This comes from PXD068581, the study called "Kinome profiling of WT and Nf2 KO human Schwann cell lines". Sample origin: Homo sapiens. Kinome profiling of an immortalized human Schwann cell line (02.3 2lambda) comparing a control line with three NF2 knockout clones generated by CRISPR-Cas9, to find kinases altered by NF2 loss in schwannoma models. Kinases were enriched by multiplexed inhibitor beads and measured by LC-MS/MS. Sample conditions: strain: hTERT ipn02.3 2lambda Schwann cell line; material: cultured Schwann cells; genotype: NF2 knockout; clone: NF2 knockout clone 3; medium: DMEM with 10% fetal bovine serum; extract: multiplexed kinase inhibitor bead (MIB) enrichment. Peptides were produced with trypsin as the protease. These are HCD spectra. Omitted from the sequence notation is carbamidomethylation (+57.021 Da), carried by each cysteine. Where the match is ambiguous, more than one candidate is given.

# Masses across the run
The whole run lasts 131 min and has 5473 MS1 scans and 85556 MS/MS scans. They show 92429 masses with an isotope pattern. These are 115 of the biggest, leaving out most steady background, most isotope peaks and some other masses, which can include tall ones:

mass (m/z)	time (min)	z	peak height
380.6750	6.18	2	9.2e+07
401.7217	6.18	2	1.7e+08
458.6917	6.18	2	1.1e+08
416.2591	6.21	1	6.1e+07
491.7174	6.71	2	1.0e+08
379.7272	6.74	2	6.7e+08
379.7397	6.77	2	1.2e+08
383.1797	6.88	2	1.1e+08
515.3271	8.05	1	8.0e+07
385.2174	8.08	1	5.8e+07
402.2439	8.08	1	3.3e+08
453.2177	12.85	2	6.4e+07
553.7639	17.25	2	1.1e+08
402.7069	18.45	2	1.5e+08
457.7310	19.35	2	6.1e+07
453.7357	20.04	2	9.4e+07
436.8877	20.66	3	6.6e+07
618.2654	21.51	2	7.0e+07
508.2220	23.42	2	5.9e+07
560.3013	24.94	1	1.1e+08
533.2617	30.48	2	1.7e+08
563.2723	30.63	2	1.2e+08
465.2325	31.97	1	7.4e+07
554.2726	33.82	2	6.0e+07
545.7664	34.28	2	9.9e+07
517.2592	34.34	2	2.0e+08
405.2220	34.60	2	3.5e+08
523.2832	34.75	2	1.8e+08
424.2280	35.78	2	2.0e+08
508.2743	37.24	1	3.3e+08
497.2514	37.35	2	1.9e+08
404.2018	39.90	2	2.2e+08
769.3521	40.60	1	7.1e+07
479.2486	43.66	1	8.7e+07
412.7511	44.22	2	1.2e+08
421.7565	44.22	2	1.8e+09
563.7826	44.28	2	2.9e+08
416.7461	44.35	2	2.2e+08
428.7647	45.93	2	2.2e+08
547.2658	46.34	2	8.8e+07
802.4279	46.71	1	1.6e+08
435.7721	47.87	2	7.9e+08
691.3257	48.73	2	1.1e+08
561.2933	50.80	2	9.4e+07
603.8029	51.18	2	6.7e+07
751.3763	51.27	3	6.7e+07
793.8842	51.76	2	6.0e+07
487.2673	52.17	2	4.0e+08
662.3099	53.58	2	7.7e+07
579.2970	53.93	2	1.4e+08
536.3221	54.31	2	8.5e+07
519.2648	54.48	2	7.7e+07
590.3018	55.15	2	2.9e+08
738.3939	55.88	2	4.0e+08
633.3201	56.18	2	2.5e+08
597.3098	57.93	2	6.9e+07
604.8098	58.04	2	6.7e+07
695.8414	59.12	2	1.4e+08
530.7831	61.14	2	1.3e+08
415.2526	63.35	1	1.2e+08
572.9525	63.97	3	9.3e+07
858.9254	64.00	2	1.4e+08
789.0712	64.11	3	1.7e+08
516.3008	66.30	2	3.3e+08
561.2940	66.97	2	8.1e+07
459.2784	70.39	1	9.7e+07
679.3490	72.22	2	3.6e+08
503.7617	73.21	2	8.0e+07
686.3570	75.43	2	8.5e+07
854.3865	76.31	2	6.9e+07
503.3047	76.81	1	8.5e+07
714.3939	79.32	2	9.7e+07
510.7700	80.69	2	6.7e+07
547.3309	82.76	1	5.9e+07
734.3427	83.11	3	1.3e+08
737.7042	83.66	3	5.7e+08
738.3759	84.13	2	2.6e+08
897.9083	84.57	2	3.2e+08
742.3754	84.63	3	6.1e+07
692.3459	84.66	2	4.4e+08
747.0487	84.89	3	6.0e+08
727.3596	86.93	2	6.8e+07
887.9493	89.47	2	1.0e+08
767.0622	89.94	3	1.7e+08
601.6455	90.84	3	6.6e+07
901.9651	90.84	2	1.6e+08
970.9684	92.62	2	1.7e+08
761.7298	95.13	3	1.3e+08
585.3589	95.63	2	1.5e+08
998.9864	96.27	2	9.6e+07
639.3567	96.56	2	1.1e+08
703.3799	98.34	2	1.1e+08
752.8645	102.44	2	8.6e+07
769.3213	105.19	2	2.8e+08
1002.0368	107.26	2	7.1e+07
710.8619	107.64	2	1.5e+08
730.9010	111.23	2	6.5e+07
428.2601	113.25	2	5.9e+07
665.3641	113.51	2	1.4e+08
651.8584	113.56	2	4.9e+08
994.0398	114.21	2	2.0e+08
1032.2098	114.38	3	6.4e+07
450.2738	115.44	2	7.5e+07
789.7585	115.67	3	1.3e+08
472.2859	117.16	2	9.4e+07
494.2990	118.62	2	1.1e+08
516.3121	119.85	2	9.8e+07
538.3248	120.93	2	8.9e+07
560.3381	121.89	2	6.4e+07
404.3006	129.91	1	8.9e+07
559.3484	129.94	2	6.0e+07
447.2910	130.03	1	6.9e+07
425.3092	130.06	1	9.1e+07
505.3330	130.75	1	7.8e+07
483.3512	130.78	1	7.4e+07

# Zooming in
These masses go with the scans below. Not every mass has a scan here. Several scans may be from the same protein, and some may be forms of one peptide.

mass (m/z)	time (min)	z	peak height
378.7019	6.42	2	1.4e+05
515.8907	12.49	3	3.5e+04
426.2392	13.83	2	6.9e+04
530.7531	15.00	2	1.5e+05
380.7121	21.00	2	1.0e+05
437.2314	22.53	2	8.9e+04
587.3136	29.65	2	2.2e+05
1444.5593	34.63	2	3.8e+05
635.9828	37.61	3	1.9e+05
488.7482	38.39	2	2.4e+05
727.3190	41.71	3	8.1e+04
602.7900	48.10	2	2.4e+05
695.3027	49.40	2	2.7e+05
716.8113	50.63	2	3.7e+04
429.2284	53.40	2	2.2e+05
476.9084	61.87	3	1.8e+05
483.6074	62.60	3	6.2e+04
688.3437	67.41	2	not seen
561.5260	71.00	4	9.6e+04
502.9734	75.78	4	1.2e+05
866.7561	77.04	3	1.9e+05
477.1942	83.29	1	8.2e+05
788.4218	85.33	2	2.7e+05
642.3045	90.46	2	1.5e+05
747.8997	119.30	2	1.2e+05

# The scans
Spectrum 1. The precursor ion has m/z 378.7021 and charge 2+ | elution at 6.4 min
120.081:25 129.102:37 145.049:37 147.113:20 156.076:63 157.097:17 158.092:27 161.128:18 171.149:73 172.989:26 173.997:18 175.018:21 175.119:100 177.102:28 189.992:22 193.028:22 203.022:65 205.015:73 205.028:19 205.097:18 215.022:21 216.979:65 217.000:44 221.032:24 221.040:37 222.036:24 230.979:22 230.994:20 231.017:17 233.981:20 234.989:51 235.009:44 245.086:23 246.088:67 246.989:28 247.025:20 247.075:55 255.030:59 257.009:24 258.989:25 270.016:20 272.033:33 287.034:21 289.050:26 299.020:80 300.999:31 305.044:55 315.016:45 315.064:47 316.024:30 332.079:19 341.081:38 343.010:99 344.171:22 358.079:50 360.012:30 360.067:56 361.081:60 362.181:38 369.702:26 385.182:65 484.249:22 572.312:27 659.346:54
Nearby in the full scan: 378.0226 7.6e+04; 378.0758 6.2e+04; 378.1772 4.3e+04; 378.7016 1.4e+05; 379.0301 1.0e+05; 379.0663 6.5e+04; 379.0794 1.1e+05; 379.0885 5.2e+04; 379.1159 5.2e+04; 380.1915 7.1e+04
Best candidate: PSTAPQR, probability 0.50
Protein: Serine/threonine-protein kinase MARK2 (MARK2, Q7KZI7), if the peptide is right
What each peak is: 175.119 = y1+, 659.346 = y6+, 158.092 = y1-NH3+, 572.312 = y5+, 369.702 = precursor-H2O++, 157.097 = a2+

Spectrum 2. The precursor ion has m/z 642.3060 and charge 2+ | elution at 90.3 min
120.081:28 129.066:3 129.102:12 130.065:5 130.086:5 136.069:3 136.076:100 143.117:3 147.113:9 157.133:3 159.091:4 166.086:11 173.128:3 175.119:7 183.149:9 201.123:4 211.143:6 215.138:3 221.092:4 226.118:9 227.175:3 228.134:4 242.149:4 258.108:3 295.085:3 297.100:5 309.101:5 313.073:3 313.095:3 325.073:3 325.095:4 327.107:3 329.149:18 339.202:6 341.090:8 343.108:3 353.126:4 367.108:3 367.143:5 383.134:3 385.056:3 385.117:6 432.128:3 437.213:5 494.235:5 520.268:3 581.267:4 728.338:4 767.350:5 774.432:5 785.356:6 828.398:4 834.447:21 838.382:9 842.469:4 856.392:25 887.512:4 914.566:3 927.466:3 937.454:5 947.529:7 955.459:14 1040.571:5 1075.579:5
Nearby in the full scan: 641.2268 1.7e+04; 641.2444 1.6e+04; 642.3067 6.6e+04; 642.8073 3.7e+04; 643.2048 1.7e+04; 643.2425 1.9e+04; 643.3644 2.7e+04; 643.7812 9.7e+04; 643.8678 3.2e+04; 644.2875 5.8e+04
Best candidate: EIGHGSFGAVYF, probability 0.99
Protein: Serine/threonine-protein kinase TAO1 (TAOK1, Q7L7X3) (or a close relative)
What each peak is: 136.076 = imm Y, 120.081 = imm F, 856.392 = b9+, 329.149 = y2+, 955.459 = b10+, 166.086 = y1+, 838.382 = b9-H2O+, 785.356 = b8+, 767.350 = b8-H2O+, 937.454 = b10-H2O+, 437.213 = b4+, 494.235 = b5+, 828.398 = a9+, 728.338 = b7+, 581.267 = b6+, 228.134 = int GAV, 129.066 = int GA, 215.138 = a2+, 927.466 = a10+

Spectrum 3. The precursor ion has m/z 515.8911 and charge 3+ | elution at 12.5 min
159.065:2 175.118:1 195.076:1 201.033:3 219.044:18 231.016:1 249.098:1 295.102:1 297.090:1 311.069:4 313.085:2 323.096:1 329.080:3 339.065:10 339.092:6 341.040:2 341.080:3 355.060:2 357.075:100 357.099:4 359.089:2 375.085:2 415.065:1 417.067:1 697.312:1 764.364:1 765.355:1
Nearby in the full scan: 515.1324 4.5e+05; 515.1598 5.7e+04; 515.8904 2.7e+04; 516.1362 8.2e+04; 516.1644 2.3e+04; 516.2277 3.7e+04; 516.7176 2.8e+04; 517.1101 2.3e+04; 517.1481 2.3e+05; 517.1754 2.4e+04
Best candidate: QM[+15.9949]QEHEQDSELR, probability 0.60
Protein: Serine/threonine-protein kinase TAO1 (TAOK1, Q7L7X3), if the peptide is right
What each peak is: 175.118 = y1+

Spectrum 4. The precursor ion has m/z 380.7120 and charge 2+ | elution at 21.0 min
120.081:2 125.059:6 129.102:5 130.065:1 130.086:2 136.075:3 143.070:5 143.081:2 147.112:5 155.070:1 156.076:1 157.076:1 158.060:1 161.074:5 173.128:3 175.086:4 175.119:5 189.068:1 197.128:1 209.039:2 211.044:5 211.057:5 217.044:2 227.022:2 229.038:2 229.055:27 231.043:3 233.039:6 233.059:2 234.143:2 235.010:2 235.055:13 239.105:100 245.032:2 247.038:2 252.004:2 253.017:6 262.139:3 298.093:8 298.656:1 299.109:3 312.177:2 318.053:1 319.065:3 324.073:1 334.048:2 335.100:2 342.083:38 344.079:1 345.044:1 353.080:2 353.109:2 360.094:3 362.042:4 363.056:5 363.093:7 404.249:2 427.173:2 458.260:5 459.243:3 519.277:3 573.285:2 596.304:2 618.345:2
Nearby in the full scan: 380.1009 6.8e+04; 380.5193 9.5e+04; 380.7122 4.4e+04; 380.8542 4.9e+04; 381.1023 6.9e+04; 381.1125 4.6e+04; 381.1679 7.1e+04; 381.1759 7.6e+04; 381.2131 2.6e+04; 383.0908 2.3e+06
Best candidate: AAVDGLSK, probability 0.90
Protein: Aminoacyl tRNA synthase complex-interacting multifunctional protein 2 (AIMP2, Q13155)
What each peak is: 147.112 = y1+, 129.102 = y1-H2O+, 519.277 = y5+, 618.345 = y6+, 404.249 = y4+, 130.086 = y1-NH3+, 234.143 = y2+, 596.304 = b7-H2O+, 143.081 = b2+

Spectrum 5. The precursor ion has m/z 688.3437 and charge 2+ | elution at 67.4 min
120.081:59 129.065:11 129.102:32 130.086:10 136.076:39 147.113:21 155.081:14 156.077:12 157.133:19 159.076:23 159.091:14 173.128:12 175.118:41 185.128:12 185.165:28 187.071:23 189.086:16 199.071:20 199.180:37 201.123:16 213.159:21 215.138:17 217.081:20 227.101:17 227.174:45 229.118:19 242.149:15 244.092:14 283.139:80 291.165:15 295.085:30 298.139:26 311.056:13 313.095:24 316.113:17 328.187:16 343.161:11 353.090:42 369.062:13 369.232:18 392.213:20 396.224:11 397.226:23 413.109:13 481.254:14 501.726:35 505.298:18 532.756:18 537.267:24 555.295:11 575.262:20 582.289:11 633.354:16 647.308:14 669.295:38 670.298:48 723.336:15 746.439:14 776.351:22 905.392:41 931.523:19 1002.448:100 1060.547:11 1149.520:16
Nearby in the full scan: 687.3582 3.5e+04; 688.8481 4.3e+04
Best candidate: LLFPEEEATNGR, probability 0.99
Protein: Lipid droplet-regulating VLDL assembly factor AUP1 (AUP1, Q9Y679)
What each peak is: 1002.448 = y9+, 120.081 = imm F, 227.174 = b2+, 175.118 = y1+, 905.392 = y8+, 199.180 = a2+, 501.726 = y9++, 776.351 = y7+, 575.262 = y10++, 1149.520 = y10+, 647.308 = y6+

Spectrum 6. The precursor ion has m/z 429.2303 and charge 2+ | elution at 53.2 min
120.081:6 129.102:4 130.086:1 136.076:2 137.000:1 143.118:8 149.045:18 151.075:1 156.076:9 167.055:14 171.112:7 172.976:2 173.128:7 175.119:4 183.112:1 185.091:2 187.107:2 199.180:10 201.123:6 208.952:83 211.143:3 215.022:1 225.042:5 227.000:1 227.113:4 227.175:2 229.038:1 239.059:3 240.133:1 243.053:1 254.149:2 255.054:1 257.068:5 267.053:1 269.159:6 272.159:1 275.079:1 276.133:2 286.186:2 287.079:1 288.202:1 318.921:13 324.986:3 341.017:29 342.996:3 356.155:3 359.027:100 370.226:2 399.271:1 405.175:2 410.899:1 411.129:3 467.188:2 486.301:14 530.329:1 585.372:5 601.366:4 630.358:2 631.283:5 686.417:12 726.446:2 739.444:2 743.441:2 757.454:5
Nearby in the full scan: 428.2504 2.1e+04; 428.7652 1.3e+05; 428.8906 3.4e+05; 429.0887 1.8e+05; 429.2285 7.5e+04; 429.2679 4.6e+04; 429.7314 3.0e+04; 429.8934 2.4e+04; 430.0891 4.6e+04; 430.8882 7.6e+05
Best candidate: LLFQEAH, probability 0.45
Protein: Serine/threonine-protein kinase TAO1 (TAOK1, Q7L7X3), if the peptide is right
What each peak is: 199.180 = a2+, 156.076 = y1+, 120.081 = imm F, 631.283 = y5+, 227.113 = y2+, 356.155 = y3+, 227.175 = b2+, 467.188 = y4-NH3+

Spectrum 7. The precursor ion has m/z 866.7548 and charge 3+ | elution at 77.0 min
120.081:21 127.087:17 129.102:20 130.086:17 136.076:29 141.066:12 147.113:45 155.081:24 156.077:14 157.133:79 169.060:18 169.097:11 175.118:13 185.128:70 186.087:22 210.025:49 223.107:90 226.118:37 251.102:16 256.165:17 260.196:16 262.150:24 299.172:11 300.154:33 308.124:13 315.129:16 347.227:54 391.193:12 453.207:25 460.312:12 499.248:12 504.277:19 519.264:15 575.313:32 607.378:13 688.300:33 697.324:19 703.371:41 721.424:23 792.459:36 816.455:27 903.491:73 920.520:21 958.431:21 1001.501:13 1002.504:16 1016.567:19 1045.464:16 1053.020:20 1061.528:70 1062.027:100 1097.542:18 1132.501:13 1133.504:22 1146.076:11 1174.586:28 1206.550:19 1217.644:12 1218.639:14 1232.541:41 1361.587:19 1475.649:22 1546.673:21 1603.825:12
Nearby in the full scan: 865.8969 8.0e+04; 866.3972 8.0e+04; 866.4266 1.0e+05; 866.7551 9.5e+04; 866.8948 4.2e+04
Best candidate: SYGPAPGAGHVQ[+0.9840]EESNLSLQALESR, probability 0.40; else SYGPAPGAGHVQEESNLSLQALESR as its M+1 isotope, probability 0.30; else SYGPAPGAGHVQEESN[+0.9840]LSLQALESR, probability 0.15
Protein: Aminoacyl tRNA synthase complex-interacting multifunctional protein 2 (AIMP2, Q13155)
What each peak is for the first candidate: 1062.027 = y20++, 223.107 = a2+, 903.491 = y8+, 703.371 = y6+, 226.118 = int GPA, 575.313 = y5+, 136.076 = imm Y, 1174.586 = y23++, 816.455 = y7+, 262.150 = y2+, 186.087 = int GAG, 1053.020 = y20-H2O++, 1016.567 = y9+, 504.277 = y4+, 1097.542 = y21++, 251.102 = b2+, 519.264 = int PGAGHV, 1218.639 = y11+ isotope, 175.118 = y1+, 308.124 = b3+, 391.193 = y3+, 1217.644 = y11+

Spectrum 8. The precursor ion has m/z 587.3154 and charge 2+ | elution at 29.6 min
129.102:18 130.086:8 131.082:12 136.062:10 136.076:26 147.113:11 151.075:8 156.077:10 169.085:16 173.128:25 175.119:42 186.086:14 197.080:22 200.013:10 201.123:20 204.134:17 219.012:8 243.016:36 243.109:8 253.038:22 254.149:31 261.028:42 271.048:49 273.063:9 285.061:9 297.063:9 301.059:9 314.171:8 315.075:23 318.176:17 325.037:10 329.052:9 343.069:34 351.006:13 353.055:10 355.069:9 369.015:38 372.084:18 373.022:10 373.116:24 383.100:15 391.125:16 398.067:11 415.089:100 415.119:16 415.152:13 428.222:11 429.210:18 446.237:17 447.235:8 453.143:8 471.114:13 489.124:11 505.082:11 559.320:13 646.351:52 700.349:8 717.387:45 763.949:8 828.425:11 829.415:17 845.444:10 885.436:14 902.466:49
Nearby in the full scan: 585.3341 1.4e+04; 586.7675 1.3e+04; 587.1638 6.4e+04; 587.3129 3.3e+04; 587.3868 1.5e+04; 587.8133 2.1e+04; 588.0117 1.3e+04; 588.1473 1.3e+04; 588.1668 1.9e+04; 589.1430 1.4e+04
Best candidate: ASLGQASIQNGK, probability 0.99
Protein: Serine/threonine-protein kinase MARK2 (MARK2, Q7KZI7)
What each peak is: 646.351 = y6+, 902.466 = y9+, 717.387 = y7+, 254.149 = b3-H2O+, 429.210 = y4-NH3+, 129.102 = y1-H2O+, 318.176 = y3+, 204.134 = y2+, 446.237 = y4+, 885.436 = y9-NH3+, 559.320 = y5+, 131.082 = a2+, 147.113 = y1+, 828.425 = y8-NH3+, 428.222 = y4-H2O+, 845.444 = y8+, 130.086 = y1-NH3+

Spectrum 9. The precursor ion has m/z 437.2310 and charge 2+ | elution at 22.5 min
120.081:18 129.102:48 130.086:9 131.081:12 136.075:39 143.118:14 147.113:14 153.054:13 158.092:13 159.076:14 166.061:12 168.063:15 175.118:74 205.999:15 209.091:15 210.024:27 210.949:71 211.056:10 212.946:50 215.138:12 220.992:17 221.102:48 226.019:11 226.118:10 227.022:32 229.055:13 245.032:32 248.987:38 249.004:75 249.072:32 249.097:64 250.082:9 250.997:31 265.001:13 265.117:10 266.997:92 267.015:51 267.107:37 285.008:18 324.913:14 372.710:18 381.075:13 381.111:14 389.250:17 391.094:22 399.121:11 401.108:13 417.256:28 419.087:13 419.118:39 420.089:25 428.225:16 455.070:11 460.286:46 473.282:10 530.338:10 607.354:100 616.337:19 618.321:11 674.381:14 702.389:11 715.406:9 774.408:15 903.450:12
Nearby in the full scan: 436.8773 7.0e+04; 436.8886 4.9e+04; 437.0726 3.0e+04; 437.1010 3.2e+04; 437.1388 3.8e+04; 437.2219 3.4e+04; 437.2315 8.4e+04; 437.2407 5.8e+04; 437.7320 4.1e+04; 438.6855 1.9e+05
Best candidate: EHFATIR, probability 0.98
Protein: Serine/threonine-protein kinase TAO1 (TAOK1, Q7L7X3)
What each peak is: 607.354 = y5+, 175.118 = y1+, 249.097 = b2-H2O+, 460.286 = y4+, 267.107 = b2+, 120.081 = imm F, 372.710 = y6++, 389.250 = y3+, 428.225 = precursor-H2O++, 158.092 = y1-NH3+
Another precursor seems to contribute: NKYEDEINKR [z=3] - 417.256 = y3+, 530.338 = y4+, 774.408 = y6+, 903.450 = y7+

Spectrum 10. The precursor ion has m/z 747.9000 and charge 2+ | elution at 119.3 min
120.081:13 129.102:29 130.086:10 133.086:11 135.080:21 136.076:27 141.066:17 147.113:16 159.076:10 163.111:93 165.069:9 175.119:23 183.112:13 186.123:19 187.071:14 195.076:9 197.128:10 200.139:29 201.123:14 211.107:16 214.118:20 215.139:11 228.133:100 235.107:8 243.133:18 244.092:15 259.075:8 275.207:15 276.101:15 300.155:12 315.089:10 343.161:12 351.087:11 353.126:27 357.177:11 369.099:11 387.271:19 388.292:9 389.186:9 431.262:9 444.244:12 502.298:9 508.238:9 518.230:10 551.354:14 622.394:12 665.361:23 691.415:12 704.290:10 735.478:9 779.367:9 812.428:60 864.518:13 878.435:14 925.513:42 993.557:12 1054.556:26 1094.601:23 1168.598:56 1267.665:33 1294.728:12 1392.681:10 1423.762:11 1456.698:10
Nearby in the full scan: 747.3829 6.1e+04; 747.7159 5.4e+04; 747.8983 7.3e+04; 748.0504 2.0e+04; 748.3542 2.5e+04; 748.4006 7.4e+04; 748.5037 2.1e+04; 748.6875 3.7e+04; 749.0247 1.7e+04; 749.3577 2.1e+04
Best candidate: INVNEIFYDLVR, probability 0.99
Protein: Ras-related protein Rap-1A (RAP1A, P62834) (or a close relative)
What each peak is: 228.133 = b2+, 812.428 = y6+, 1168.598 = y9+, 925.513 = y7+, 1267.665 = y10+, 200.139 = a2+, 136.076 = imm Y, 1054.556 = y8+, 175.119 = y1+, 665.361 = y5+, 387.271 = y3+, 211.107 = b2-NH3+, 120.081 = imm F, 343.161 = int VNE, 357.177 = int NEI, 502.298 = y4+
Another precursor seems to contribute: ADLEM[+15.9949]QIESLTEELAYLKK [z=3] - 147.113 = y1+, 187.071 = b2+, 275.207 = y2+, 300.155 = b3+, 388.292 = y3+, 551.354 = y4+, 622.394 = y5+, 704.290 = b6+, 735.478 = y6+, 864.518 = y7+, 993.557 = y8+, 1094.601 = y9+, 1294.728 = y11+, 1423.762 = y12+

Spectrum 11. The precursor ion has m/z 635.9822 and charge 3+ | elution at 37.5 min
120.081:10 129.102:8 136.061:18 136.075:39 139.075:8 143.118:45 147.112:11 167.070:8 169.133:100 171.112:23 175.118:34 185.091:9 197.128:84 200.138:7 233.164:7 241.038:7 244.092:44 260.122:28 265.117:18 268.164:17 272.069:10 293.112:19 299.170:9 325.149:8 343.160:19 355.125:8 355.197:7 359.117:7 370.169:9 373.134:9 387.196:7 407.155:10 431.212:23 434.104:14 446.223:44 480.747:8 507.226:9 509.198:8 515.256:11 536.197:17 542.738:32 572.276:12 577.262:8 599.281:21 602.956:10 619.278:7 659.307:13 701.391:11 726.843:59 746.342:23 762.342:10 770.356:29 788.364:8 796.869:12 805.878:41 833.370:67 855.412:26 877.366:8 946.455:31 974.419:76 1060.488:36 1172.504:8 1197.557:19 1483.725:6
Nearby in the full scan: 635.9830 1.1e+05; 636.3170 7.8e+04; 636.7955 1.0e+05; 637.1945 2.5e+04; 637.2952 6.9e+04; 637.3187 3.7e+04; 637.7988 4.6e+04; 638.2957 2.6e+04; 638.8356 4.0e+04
Best candidate: VPVASPSAHNISSSGGAPDR, probability 0.99
Protein: Serine/threonine-protein kinase MARK2 (MARK2, Q7KZI7)
What each peak is: 169.133 = a2+, 197.128 = b2+, 833.370 = y9+, 726.843 = y15++, 143.118 = int VA-CO, 805.878 = y17++, 1060.488 = y11+, 175.118 = y1+, 946.455 = y10+, 770.356 = y16++, 855.412 = y18++, 746.342 = y8+, 171.112 = int VA, 599.281 = y12++, 343.160 = int ASPS, 1197.557 = y12+, 268.164 = int PVA, 659.307 = y7+, 796.869 = y17-H2O++, 572.276 = y6+, 515.256 = y5+, 602.956 = y19+++, 370.169 = y3-NH3+, 185.091 = int SP, 507.226 = int PSAHN, 480.747 = b10++, 387.196 = y3+, 355.197 = int PVAS

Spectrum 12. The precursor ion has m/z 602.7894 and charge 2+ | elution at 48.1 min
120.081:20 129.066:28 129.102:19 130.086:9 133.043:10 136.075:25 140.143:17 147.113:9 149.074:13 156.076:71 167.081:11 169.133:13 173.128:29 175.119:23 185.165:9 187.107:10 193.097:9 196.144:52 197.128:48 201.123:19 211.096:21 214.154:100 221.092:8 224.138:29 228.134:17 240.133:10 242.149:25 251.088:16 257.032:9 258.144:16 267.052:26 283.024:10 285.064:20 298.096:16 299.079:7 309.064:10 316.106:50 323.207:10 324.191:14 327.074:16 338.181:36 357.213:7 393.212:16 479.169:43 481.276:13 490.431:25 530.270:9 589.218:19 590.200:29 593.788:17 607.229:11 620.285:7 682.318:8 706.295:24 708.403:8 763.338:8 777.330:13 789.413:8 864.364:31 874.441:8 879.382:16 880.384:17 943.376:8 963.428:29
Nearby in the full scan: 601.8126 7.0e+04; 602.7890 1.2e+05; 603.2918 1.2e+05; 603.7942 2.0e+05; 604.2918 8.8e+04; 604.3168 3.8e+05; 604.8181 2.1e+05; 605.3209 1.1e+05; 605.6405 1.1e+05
Best candidate: QIVSAVQYCH, probability 0.99
Protein: Serine/threonine-protein kinase MARK2 (MARK2, Q7KZI7) (or a close relative)
What each peak is: 214.154 = a2+, 156.076 = y1+, 316.106 = y2+, 479.169 = y3+, 864.364 = y7+, 590.200 = y4-NH3+, 963.428 = y8+, 224.138 = b2-H2O+, 242.149 = b2+, 136.075 = imm Y, 706.295 = y5+, 589.218 = y4-H2O+, 593.788 = precursor-H2O++, 228.134 = int VQ, 298.096 = y2-H2O+, 258.144 = int VSA, 324.191 = b3-NH3+, 777.330 = y6+, 481.276 = b5-H2O+, 607.229 = y4+, 240.133 = int VSA-H2O, 187.107 = int VS, 133.043 = imm C(cam), 323.207 = b3-H2O+, 708.403 = b7-H2O+, 357.213 = int VSAV

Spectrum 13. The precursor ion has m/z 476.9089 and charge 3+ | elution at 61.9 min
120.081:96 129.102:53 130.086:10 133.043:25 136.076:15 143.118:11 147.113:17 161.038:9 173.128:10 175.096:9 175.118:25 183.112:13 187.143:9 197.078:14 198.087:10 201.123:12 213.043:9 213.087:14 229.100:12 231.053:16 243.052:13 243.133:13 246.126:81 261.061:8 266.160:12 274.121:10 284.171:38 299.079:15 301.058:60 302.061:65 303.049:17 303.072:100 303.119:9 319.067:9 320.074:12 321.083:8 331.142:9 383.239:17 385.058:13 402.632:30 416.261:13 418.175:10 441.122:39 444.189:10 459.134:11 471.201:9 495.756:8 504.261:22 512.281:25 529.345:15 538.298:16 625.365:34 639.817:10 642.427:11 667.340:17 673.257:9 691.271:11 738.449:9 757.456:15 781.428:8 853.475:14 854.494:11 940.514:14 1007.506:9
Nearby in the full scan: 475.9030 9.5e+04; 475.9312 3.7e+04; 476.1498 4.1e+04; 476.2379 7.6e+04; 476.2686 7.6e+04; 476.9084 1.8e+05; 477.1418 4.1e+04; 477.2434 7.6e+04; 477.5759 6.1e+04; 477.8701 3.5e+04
Best candidate: CLGSASDLLEVHK, probability 0.99
Protein: Serine/threonine-protein kinase TAO1 (TAOK1, Q7L7X3) (or a close relative)
What each peak is: 246.126 = a2+, 129.102 = y1-H2O+, 284.171 = y2+, 625.365 = y5+, 512.281 = y4+, 133.043 = a1+, 383.239 = y3+, 147.113 = y1+, 853.475 = y7+, 940.514 = y8+, 266.160 = y2-H2O+, 691.271 = b7+, 418.175 = b4+, 274.121 = b2+, 130.086 = y1-NH3+, 471.201 = b5-H2O+, 331.142 = b3+, 738.449 = y6+, 673.257 = b7-H2O+

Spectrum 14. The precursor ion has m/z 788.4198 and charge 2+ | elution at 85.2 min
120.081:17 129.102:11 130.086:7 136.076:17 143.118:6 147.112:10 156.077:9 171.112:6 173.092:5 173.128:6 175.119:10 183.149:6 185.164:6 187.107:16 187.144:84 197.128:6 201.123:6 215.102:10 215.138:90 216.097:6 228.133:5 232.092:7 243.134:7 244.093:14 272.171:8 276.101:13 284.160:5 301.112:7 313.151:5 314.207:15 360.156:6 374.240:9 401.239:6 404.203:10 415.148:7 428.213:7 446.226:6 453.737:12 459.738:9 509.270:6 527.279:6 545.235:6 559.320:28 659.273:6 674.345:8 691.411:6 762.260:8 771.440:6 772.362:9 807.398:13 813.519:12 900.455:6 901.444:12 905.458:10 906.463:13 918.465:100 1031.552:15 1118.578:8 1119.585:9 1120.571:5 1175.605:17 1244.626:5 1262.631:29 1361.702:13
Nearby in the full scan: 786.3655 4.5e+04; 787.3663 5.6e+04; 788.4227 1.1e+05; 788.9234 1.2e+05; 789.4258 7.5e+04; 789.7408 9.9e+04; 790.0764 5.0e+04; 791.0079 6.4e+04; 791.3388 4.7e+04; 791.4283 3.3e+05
Best candidate: TLVSGSLPFDGQNLK, probability 0.99
Protein: Serine/threonine-protein kinase MARK2 (MARK2, Q7KZI7) (or a close relative)
What each peak is: 918.465 = y8+, 215.138 = b2+, 187.144 = a2+, 1262.631 = y12+, 559.320 = y5+, 1175.605 = y11+, 120.081 = imm F, 187.107 = int VS, 314.207 = b3+, 1031.552 = y9+, 1361.702 = y13+, 901.444 = y8-NH3+, 129.102 = y1-H2O+, 147.112 = y1+, 1119.585 = y10+ isotope, 459.738 = y8++, 374.240 = y3+, 674.345 = y6+, 1118.578 = y10+, 130.086 = y1-NH3+, 232.092 = int SGS, 301.112 = int DGQ, 545.235 = int PFDGQ, 360.156 = int PFD, 527.279 = b6-H2O+, 900.455 = y8-H2O+, 173.128 = int SL-CO, 659.273 = int PFDGQN, 201.123 = int SL, 197.128 = b2-H2O+, 401.239 = b4+, 228.133 = int NL, 1244.626 = y12-H2O+

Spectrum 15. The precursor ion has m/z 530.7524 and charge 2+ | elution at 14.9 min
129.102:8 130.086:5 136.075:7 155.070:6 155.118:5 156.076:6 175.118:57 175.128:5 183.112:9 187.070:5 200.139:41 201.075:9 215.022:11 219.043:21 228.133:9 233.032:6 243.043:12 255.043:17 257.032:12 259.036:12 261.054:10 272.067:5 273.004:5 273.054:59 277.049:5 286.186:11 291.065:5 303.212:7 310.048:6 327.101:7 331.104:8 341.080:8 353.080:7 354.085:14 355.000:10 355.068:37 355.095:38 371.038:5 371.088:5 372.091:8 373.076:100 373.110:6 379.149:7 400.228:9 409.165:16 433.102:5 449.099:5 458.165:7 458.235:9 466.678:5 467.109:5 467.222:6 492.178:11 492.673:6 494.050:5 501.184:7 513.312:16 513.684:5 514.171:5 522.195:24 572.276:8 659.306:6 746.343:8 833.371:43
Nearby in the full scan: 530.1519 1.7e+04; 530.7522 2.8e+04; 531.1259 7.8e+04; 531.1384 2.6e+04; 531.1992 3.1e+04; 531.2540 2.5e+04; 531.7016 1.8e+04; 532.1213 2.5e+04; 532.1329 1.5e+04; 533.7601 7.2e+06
Relative to scan 11, this peptide measures about 845.43 Da lighter. Recurring here: scan 11's y1+, y6+, y7+, y8+ and y9+.
Best candidate: NISSSGGAPDR, probability 0.99
Protein: Serine/threonine-protein kinase MARK2 (MARK2, Q7KZI7)
What each peak is: 175.118 = y1+, 833.371 = y9+, 200.139 = a2+, 228.133 = b2+, 458.235 = y4+, 572.276 = y6+, 746.343 = y8+, 659.306 = y7+

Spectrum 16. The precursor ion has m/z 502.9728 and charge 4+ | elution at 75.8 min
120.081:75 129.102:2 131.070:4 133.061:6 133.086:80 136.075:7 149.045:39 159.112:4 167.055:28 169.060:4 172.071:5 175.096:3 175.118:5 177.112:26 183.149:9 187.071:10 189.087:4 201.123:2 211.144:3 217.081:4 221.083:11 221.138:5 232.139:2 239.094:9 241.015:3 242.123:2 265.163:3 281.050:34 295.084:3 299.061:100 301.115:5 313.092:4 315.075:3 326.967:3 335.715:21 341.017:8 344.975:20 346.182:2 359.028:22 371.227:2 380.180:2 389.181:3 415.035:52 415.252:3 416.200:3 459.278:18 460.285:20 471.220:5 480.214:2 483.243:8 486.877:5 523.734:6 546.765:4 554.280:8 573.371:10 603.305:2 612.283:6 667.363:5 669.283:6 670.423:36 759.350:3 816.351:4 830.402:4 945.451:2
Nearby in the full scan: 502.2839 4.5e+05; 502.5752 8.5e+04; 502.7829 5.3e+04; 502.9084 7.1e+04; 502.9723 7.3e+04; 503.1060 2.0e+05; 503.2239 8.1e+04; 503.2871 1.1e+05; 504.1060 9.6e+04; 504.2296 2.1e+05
Best candidate: LDHSTDFFSEAFEHNGR, probability 0.99
Protein: 1,4-alpha-glucan-branching enzyme (GBE1, Q04446)
What each peak is: 120.081 = imm F, 483.243 = y4+, 669.283 = b6+, 523.734 = y9++, 612.283 = y5+, 175.118 = y1+, 816.351 = b7+, 759.350 = y6+, 232.139 = y2+, 480.214 = y8++, 346.182 = y3+, 380.180 = y6++, 201.123 = a2+, 242.123 = y4++

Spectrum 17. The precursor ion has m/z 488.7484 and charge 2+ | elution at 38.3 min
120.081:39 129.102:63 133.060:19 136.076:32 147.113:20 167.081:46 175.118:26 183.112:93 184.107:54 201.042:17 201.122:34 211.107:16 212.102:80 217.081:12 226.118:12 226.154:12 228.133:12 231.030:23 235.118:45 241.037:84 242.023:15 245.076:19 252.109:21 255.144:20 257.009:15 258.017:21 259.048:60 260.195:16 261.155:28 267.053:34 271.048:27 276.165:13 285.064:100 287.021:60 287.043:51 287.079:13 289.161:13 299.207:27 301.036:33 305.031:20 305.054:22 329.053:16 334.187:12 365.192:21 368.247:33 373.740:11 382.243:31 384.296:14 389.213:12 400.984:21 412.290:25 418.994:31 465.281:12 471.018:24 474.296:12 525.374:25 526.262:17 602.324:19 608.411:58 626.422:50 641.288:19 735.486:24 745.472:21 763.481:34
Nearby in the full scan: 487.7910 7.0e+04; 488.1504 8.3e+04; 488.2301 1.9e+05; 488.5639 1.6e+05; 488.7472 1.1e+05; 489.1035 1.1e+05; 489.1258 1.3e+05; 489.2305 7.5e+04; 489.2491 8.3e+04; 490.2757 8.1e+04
Best candidate: no reliable match

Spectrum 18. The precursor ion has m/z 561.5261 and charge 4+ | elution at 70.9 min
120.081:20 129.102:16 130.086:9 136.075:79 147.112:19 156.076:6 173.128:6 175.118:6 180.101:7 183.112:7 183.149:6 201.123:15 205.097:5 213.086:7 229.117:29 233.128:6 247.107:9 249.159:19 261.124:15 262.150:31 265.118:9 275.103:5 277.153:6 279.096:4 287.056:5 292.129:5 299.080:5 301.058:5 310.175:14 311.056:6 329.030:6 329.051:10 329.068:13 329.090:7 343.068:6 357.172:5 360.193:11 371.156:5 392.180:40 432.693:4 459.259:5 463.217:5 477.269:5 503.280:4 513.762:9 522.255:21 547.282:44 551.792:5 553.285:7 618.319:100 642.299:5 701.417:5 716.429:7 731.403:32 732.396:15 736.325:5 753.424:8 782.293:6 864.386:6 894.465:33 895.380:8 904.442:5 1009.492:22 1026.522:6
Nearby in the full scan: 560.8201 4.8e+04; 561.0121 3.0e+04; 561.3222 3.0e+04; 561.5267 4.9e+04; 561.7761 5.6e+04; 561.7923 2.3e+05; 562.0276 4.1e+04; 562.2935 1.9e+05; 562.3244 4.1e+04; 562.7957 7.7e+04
Best candidate: VGHEDDELKPYVEPLPDYK, probability 0.90
Protein: Serine/threonine-protein kinase MARK2 (MARK2, Q7KZI7)
What each peak is: 618.319 = y5-NH3+, 136.075 = imm Y, 392.180 = int YVE, 731.403 = y12++, 522.255 = y4+, 147.112 = y1+, 129.102 = a2+, 732.396 = y6+, 310.175 = y2+, 360.193 = int PYV, 130.086 = y1-NH3+, 895.380 = b8+, 553.285 = y9-H2O++, 782.293 = b7+, 642.299 = b11++

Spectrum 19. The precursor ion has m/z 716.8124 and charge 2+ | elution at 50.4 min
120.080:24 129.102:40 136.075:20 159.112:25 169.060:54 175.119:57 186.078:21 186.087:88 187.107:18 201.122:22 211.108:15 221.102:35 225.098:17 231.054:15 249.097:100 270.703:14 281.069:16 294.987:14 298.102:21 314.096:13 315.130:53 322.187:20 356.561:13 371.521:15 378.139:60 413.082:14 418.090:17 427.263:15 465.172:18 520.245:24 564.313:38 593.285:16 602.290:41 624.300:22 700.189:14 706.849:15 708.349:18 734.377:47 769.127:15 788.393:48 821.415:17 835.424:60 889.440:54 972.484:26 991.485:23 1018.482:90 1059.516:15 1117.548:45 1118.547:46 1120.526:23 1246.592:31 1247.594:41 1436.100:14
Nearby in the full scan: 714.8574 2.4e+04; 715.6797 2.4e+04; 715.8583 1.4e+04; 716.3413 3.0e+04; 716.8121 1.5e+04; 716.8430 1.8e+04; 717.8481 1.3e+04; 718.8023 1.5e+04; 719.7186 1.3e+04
Best candidate: [-17.0265]-QHESM[+15.9949]QELEFR, probability 0.99
Protein: Serine/threonine-protein kinase TAO1 (TAOK1, Q7L7X3)
What each peak is: 249.097 = b2+, 378.139 = b3+, 175.119 = y1+, 564.313 = y4+, 221.102 = a2+, 120.080 = imm F, 1120.526 = y9-CH4SO+, 991.485 = y8-CH4SO+, 322.187 = y2+, 465.172 = b4+, 821.415 = y6+
Another precursor seems to contribute: GQEVETSVTYYR [z=2] - 186.087 = b2+, 315.130 = b3+, 602.290 = y4+, 788.393 = y6+, 889.440 = y7+, 1018.482 = y8+, 1117.548 = y9+, 1246.592 = y10+

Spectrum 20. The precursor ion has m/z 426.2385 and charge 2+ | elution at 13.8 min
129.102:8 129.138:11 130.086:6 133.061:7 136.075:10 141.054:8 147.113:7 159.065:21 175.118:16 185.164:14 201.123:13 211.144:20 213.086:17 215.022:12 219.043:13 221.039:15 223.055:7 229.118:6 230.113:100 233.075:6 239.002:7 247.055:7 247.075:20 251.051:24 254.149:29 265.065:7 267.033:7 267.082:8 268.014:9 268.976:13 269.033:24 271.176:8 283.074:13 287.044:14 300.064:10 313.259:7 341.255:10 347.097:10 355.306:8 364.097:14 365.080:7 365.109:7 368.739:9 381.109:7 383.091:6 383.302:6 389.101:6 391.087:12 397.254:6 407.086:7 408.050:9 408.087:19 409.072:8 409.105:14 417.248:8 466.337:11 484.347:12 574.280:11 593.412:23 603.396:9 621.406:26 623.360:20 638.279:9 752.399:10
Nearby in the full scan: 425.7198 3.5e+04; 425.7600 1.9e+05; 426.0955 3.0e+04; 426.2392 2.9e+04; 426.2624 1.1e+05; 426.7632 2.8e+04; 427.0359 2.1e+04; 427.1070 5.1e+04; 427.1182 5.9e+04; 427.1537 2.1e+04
Best candidate: no peptide assigned

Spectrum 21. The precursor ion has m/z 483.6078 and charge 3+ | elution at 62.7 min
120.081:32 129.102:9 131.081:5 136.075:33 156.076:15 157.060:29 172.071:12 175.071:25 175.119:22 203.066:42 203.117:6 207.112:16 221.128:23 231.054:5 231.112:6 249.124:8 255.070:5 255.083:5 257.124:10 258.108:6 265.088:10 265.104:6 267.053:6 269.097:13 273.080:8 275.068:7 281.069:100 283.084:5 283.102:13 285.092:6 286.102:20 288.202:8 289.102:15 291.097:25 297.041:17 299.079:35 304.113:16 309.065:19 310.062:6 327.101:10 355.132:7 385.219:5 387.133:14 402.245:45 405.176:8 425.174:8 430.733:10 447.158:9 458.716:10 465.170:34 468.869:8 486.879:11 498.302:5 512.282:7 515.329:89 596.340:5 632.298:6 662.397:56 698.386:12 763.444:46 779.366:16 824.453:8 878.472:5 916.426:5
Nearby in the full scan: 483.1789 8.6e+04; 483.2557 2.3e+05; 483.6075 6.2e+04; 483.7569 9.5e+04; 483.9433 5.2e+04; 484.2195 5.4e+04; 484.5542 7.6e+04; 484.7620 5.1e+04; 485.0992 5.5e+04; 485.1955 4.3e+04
Best candidate: KPLQEVEIAAITH, probability 0.75
Protein: Serine/threonine-protein kinase TAO1 (TAOK1, Q7L7X3) (or a close relative), if the peptide is right
What each peak is: 221.128 = y4++, 156.076 = y1+, 257.124 = y2+, 824.453 = b7+, 512.282 = y5+, 596.340 = b5+

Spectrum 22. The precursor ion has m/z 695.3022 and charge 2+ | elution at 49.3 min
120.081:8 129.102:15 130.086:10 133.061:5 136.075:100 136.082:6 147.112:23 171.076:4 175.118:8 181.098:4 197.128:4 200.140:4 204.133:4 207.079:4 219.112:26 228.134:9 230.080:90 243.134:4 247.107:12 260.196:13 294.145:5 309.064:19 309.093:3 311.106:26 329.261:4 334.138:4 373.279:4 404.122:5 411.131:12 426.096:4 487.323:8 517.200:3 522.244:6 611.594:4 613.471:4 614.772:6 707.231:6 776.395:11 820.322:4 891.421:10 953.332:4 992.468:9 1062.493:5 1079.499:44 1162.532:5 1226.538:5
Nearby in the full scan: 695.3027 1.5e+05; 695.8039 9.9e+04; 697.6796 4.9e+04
Best candidate: YM[+15.9949]STDCENLLK, probability 0.99
Protein: Serine/threonine-protein kinase MARK2 (MARK2, Q7KZI7) (or a close relative)
What each peak is: 136.075 = imm Y, 1079.499 = y9+, 311.106 = b2+, 147.112 = y1+, 129.102 = y1-H2O+, 260.196 = y2+, 247.107 = b2-CH4SO+, 776.395 = y6+, 130.086 = y1-NH3+, 891.421 = y7+, 228.134 = int NL, 992.468 = y8+, 487.323 = y4+, 1162.532 = y10-CH4SO+, 404.122 = int CEN, 1226.538 = y10+, 953.332 = b8-CH4SO+, 334.138 = b3-CH4SO+, 200.140 = int NL-CO, 373.279 = y3+

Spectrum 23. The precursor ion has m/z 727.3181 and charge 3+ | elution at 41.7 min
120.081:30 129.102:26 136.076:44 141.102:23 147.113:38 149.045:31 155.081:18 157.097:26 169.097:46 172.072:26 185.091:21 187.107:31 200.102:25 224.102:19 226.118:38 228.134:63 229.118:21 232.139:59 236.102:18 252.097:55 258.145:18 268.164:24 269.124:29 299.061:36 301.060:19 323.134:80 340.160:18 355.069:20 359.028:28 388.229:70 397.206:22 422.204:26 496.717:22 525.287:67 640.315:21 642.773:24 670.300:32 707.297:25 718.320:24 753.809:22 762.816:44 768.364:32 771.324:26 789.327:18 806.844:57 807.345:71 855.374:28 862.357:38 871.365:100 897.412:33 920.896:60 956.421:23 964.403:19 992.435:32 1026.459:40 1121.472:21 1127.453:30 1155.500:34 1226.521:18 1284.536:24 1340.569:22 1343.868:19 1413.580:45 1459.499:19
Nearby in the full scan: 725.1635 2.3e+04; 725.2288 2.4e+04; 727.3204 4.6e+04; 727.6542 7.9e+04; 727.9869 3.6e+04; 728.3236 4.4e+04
Best candidate: NGPAVEAQEEEEEQDHGVGR, probability 0.99
Protein: Serine/threonine-protein kinase TAO1 (TAOK1, Q7L7X3)
What each peak is: 871.365 = y15++, 323.134 = b4-NH3+, 807.345 = y14++ isotope, 388.229 = y4+, 525.287 = y5+, 920.896 = y16++, 232.139 = y2+, 806.844 = y14++, 252.097 = b3-NH3+, 169.097 = int PA, 1413.580 = y12+, 762.816 = y13-NH3++, 1026.459 = y9+, 226.118 = int GPA, 862.357 = y15-H2O++, 1155.500 = y10+, 897.412 = y8+, 670.300 = y18+++, 768.364 = y7+, 269.124 = b3+, 129.102 = int GV-CO, 172.072 = b2+, 157.097 = int GV, 771.324 = y13++, 422.204 = b5-NH3+, 707.297 = y12++, 200.102 = int AQ, 268.164 = int PAV, 642.773 = y11++, 1284.536 = y11+, 141.102 = int PA-CO, 956.421 = y17++, 397.206 = int PAVE, 640.315 = y6+, 229.118 = int VE, 155.081 = int GP, 340.160 = b4+

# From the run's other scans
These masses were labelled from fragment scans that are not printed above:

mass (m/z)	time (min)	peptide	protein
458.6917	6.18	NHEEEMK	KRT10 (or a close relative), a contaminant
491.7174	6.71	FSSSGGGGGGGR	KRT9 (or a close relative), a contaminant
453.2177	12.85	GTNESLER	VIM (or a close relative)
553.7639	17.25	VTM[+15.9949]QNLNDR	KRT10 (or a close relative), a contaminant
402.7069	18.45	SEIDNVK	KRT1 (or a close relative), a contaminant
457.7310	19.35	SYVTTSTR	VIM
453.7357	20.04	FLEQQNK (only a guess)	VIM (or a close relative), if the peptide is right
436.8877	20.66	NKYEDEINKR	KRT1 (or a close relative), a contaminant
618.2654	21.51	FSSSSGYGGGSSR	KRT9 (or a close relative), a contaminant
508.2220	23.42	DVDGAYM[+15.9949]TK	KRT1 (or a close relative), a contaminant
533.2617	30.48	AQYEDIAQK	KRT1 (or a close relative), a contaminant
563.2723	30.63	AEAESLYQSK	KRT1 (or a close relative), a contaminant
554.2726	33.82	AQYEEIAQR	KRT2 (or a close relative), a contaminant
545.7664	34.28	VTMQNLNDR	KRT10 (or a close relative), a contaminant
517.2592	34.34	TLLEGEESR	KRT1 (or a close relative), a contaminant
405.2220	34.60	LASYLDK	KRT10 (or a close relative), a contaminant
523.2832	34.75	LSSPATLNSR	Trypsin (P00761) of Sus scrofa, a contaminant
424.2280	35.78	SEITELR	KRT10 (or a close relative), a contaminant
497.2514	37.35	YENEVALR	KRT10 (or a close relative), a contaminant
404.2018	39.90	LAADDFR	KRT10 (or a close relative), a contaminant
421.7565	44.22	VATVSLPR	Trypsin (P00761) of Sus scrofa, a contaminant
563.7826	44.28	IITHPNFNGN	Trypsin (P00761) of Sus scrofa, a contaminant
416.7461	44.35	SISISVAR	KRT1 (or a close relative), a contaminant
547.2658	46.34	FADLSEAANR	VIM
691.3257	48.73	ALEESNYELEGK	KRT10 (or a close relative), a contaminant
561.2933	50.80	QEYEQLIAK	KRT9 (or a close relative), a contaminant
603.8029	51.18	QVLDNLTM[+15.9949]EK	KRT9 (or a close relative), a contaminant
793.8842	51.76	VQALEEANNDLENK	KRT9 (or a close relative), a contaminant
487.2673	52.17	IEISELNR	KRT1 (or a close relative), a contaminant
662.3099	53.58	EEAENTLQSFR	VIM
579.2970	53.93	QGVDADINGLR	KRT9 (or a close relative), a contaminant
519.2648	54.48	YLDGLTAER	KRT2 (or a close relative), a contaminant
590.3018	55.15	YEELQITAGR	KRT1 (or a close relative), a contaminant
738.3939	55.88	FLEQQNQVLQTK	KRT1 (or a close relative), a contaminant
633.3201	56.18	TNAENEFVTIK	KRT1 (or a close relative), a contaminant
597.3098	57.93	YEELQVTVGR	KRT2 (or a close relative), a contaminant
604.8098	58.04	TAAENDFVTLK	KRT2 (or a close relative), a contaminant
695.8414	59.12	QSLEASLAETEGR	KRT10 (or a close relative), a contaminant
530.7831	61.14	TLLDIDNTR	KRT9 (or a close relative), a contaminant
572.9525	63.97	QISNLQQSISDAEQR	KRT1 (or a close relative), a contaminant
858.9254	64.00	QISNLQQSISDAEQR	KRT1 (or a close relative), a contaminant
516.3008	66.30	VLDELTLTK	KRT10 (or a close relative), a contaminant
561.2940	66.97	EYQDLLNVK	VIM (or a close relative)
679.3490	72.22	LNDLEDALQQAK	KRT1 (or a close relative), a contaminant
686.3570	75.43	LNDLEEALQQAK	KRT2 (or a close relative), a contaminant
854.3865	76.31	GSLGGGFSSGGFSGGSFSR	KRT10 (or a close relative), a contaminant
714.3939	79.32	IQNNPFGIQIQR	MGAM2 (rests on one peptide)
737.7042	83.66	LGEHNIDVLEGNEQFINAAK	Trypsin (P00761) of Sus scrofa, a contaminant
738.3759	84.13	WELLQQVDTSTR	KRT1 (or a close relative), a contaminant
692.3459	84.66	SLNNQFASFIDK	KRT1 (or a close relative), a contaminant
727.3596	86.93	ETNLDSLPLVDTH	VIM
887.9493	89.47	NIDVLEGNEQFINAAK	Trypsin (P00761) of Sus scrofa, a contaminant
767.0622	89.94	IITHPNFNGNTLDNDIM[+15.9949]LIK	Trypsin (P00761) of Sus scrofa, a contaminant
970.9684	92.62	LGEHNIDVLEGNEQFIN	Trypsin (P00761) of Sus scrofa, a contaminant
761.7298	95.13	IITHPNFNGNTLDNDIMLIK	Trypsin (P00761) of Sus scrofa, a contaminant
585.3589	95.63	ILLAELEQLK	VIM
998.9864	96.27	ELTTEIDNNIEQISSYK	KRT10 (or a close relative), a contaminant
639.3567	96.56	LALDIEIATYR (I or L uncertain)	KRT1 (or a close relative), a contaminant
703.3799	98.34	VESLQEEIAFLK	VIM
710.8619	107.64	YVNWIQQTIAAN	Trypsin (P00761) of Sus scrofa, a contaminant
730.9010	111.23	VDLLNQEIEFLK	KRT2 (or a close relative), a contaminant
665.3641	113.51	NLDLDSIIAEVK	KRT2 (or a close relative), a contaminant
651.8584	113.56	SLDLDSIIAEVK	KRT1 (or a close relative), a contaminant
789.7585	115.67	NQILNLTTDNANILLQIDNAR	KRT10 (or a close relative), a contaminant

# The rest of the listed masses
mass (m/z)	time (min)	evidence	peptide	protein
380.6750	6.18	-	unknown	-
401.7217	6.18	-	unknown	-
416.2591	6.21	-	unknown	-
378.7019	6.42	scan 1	PSTAPQR (uncertain)	MARK2, if the peptide is right
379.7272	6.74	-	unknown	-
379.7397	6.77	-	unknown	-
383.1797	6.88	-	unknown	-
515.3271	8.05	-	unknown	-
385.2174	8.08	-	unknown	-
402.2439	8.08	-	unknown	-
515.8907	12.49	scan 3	QM[+15.9949]QEHEQDSELR (uncertain)	TAOK1, if the peptide is right
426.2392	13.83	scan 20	unknown	-
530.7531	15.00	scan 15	NISSSGGAPDR	MARK2
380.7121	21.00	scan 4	AAVDGLSK	AIMP2
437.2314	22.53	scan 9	EHFATIR	TAOK1
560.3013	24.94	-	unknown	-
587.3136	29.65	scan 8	ASLGQASIQNGK	MARK2
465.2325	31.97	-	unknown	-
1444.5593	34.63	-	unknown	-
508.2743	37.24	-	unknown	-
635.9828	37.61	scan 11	VPVASPSAHNISSSGGAPDR	MARK2
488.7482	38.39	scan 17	unknown	-
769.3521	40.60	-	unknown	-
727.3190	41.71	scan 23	NGPAVEAQEEEEEQDHGVGR	TAOK1
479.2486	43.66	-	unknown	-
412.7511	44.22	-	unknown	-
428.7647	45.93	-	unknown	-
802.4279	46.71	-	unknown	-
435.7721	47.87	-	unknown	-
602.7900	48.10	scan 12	QIVSAVQYCH	MARK2 (or a close relative)
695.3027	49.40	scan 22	YM[+15.9949]STDCENLLK	MARK2 (or a close relative)
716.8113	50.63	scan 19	[-17.0265]-QHESM[+15.9949]QELEFR	TAOK1
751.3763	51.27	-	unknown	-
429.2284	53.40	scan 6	LLFQEAH (only a guess)	TAOK1, if the peptide is right
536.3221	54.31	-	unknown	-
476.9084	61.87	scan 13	CLGSASDLLEVHK	TAOK1 (or a close relative)
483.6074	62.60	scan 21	KPLQEVEIAAITH (uncertain)	TAOK1 (or a close relative), if the peptide is right
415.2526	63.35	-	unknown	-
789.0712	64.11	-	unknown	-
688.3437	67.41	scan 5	LLFPEEEATNGR	AUP1
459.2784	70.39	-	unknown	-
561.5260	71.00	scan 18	VGHEDDELKPYVEPLPDYK	MARK2
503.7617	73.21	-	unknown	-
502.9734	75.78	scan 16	LDHSTDFFSEAFEHNGR	GBE1
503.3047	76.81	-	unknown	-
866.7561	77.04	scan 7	SYGPAPGAGHVQ[+0.9840]EESNLSLQALESR (modification uncertain)	AIMP2
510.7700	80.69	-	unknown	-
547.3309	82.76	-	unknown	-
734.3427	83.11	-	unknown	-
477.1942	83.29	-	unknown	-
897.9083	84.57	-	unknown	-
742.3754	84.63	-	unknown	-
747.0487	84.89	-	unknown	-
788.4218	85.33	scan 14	TLVSGSLPFDGQNLK	MARK2 (or a close relative)
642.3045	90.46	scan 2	EIGHGSFGAVYF	TAOK1 (or a close relative)
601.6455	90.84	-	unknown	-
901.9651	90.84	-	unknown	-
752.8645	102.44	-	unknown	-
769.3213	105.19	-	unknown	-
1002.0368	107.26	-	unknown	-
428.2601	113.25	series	probably a PEG-type polymer or detergent, in a series 44.026 Da apart in neutral mass	-
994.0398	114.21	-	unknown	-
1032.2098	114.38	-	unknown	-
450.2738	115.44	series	probably a PEG-type polymer or detergent, in a series 44.026 Da apart in neutral mass	-
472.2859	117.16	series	probably a PEG-type polymer or detergent, in a series 44.026 Da apart in neutral mass	-
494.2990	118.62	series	probably a PEG-type polymer or detergent, in a series 44.026 Da apart in neutral mass	-
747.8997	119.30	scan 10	INVNEIFYDLVR	RAP1A (or a close relative)
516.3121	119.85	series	probably a PEG-type polymer or detergent, in a series 44.026 Da apart in neutral mass	-
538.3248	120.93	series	probably a PEG-type polymer or detergent, in a series 44.026 Da apart in neutral mass	-
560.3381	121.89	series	probably a PEG-type polymer or detergent, in a series 44.026 Da apart in neutral mass	-
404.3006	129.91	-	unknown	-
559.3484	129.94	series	probably a PEG-type polymer or detergent, in a series 44.026 Da apart in neutral mass	-
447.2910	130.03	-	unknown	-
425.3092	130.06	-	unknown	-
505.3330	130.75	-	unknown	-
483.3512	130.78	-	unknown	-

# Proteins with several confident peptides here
- Scans 2, 9, 13, 19 and 23: 5 peptides of Serine/threonine-protein kinase TAO1 (TAOK1, Q7L7X3). These scans cover residues 33-44, 108-120, 322-341, 436-442 and 655-665 of its 1001 residues. 2 of the peptides could also come from a close relative. Scans 3, 6 and 21 may belong here too.
- Scans 4 and 7: 2 peptides of Aminoacyl tRNA synthase complex-interacting multifunctional protein 2 (AIMP2, Q13155). These scans cover residues 34-58 and 71-78 of its 320 residues.
- Scans 8, 11, 12, 14, 15, 18 and 22: 7 peptides of Serine/threonine-protein kinase MARK2 (MARK2, Q7KZI7). These scans cover residues 158-167, 242-256, 272-282, 306-324, 492-503 and 565-584 of its 788 residues. 3 of the peptides could also come from a close relative. Scan 1 may belong here too.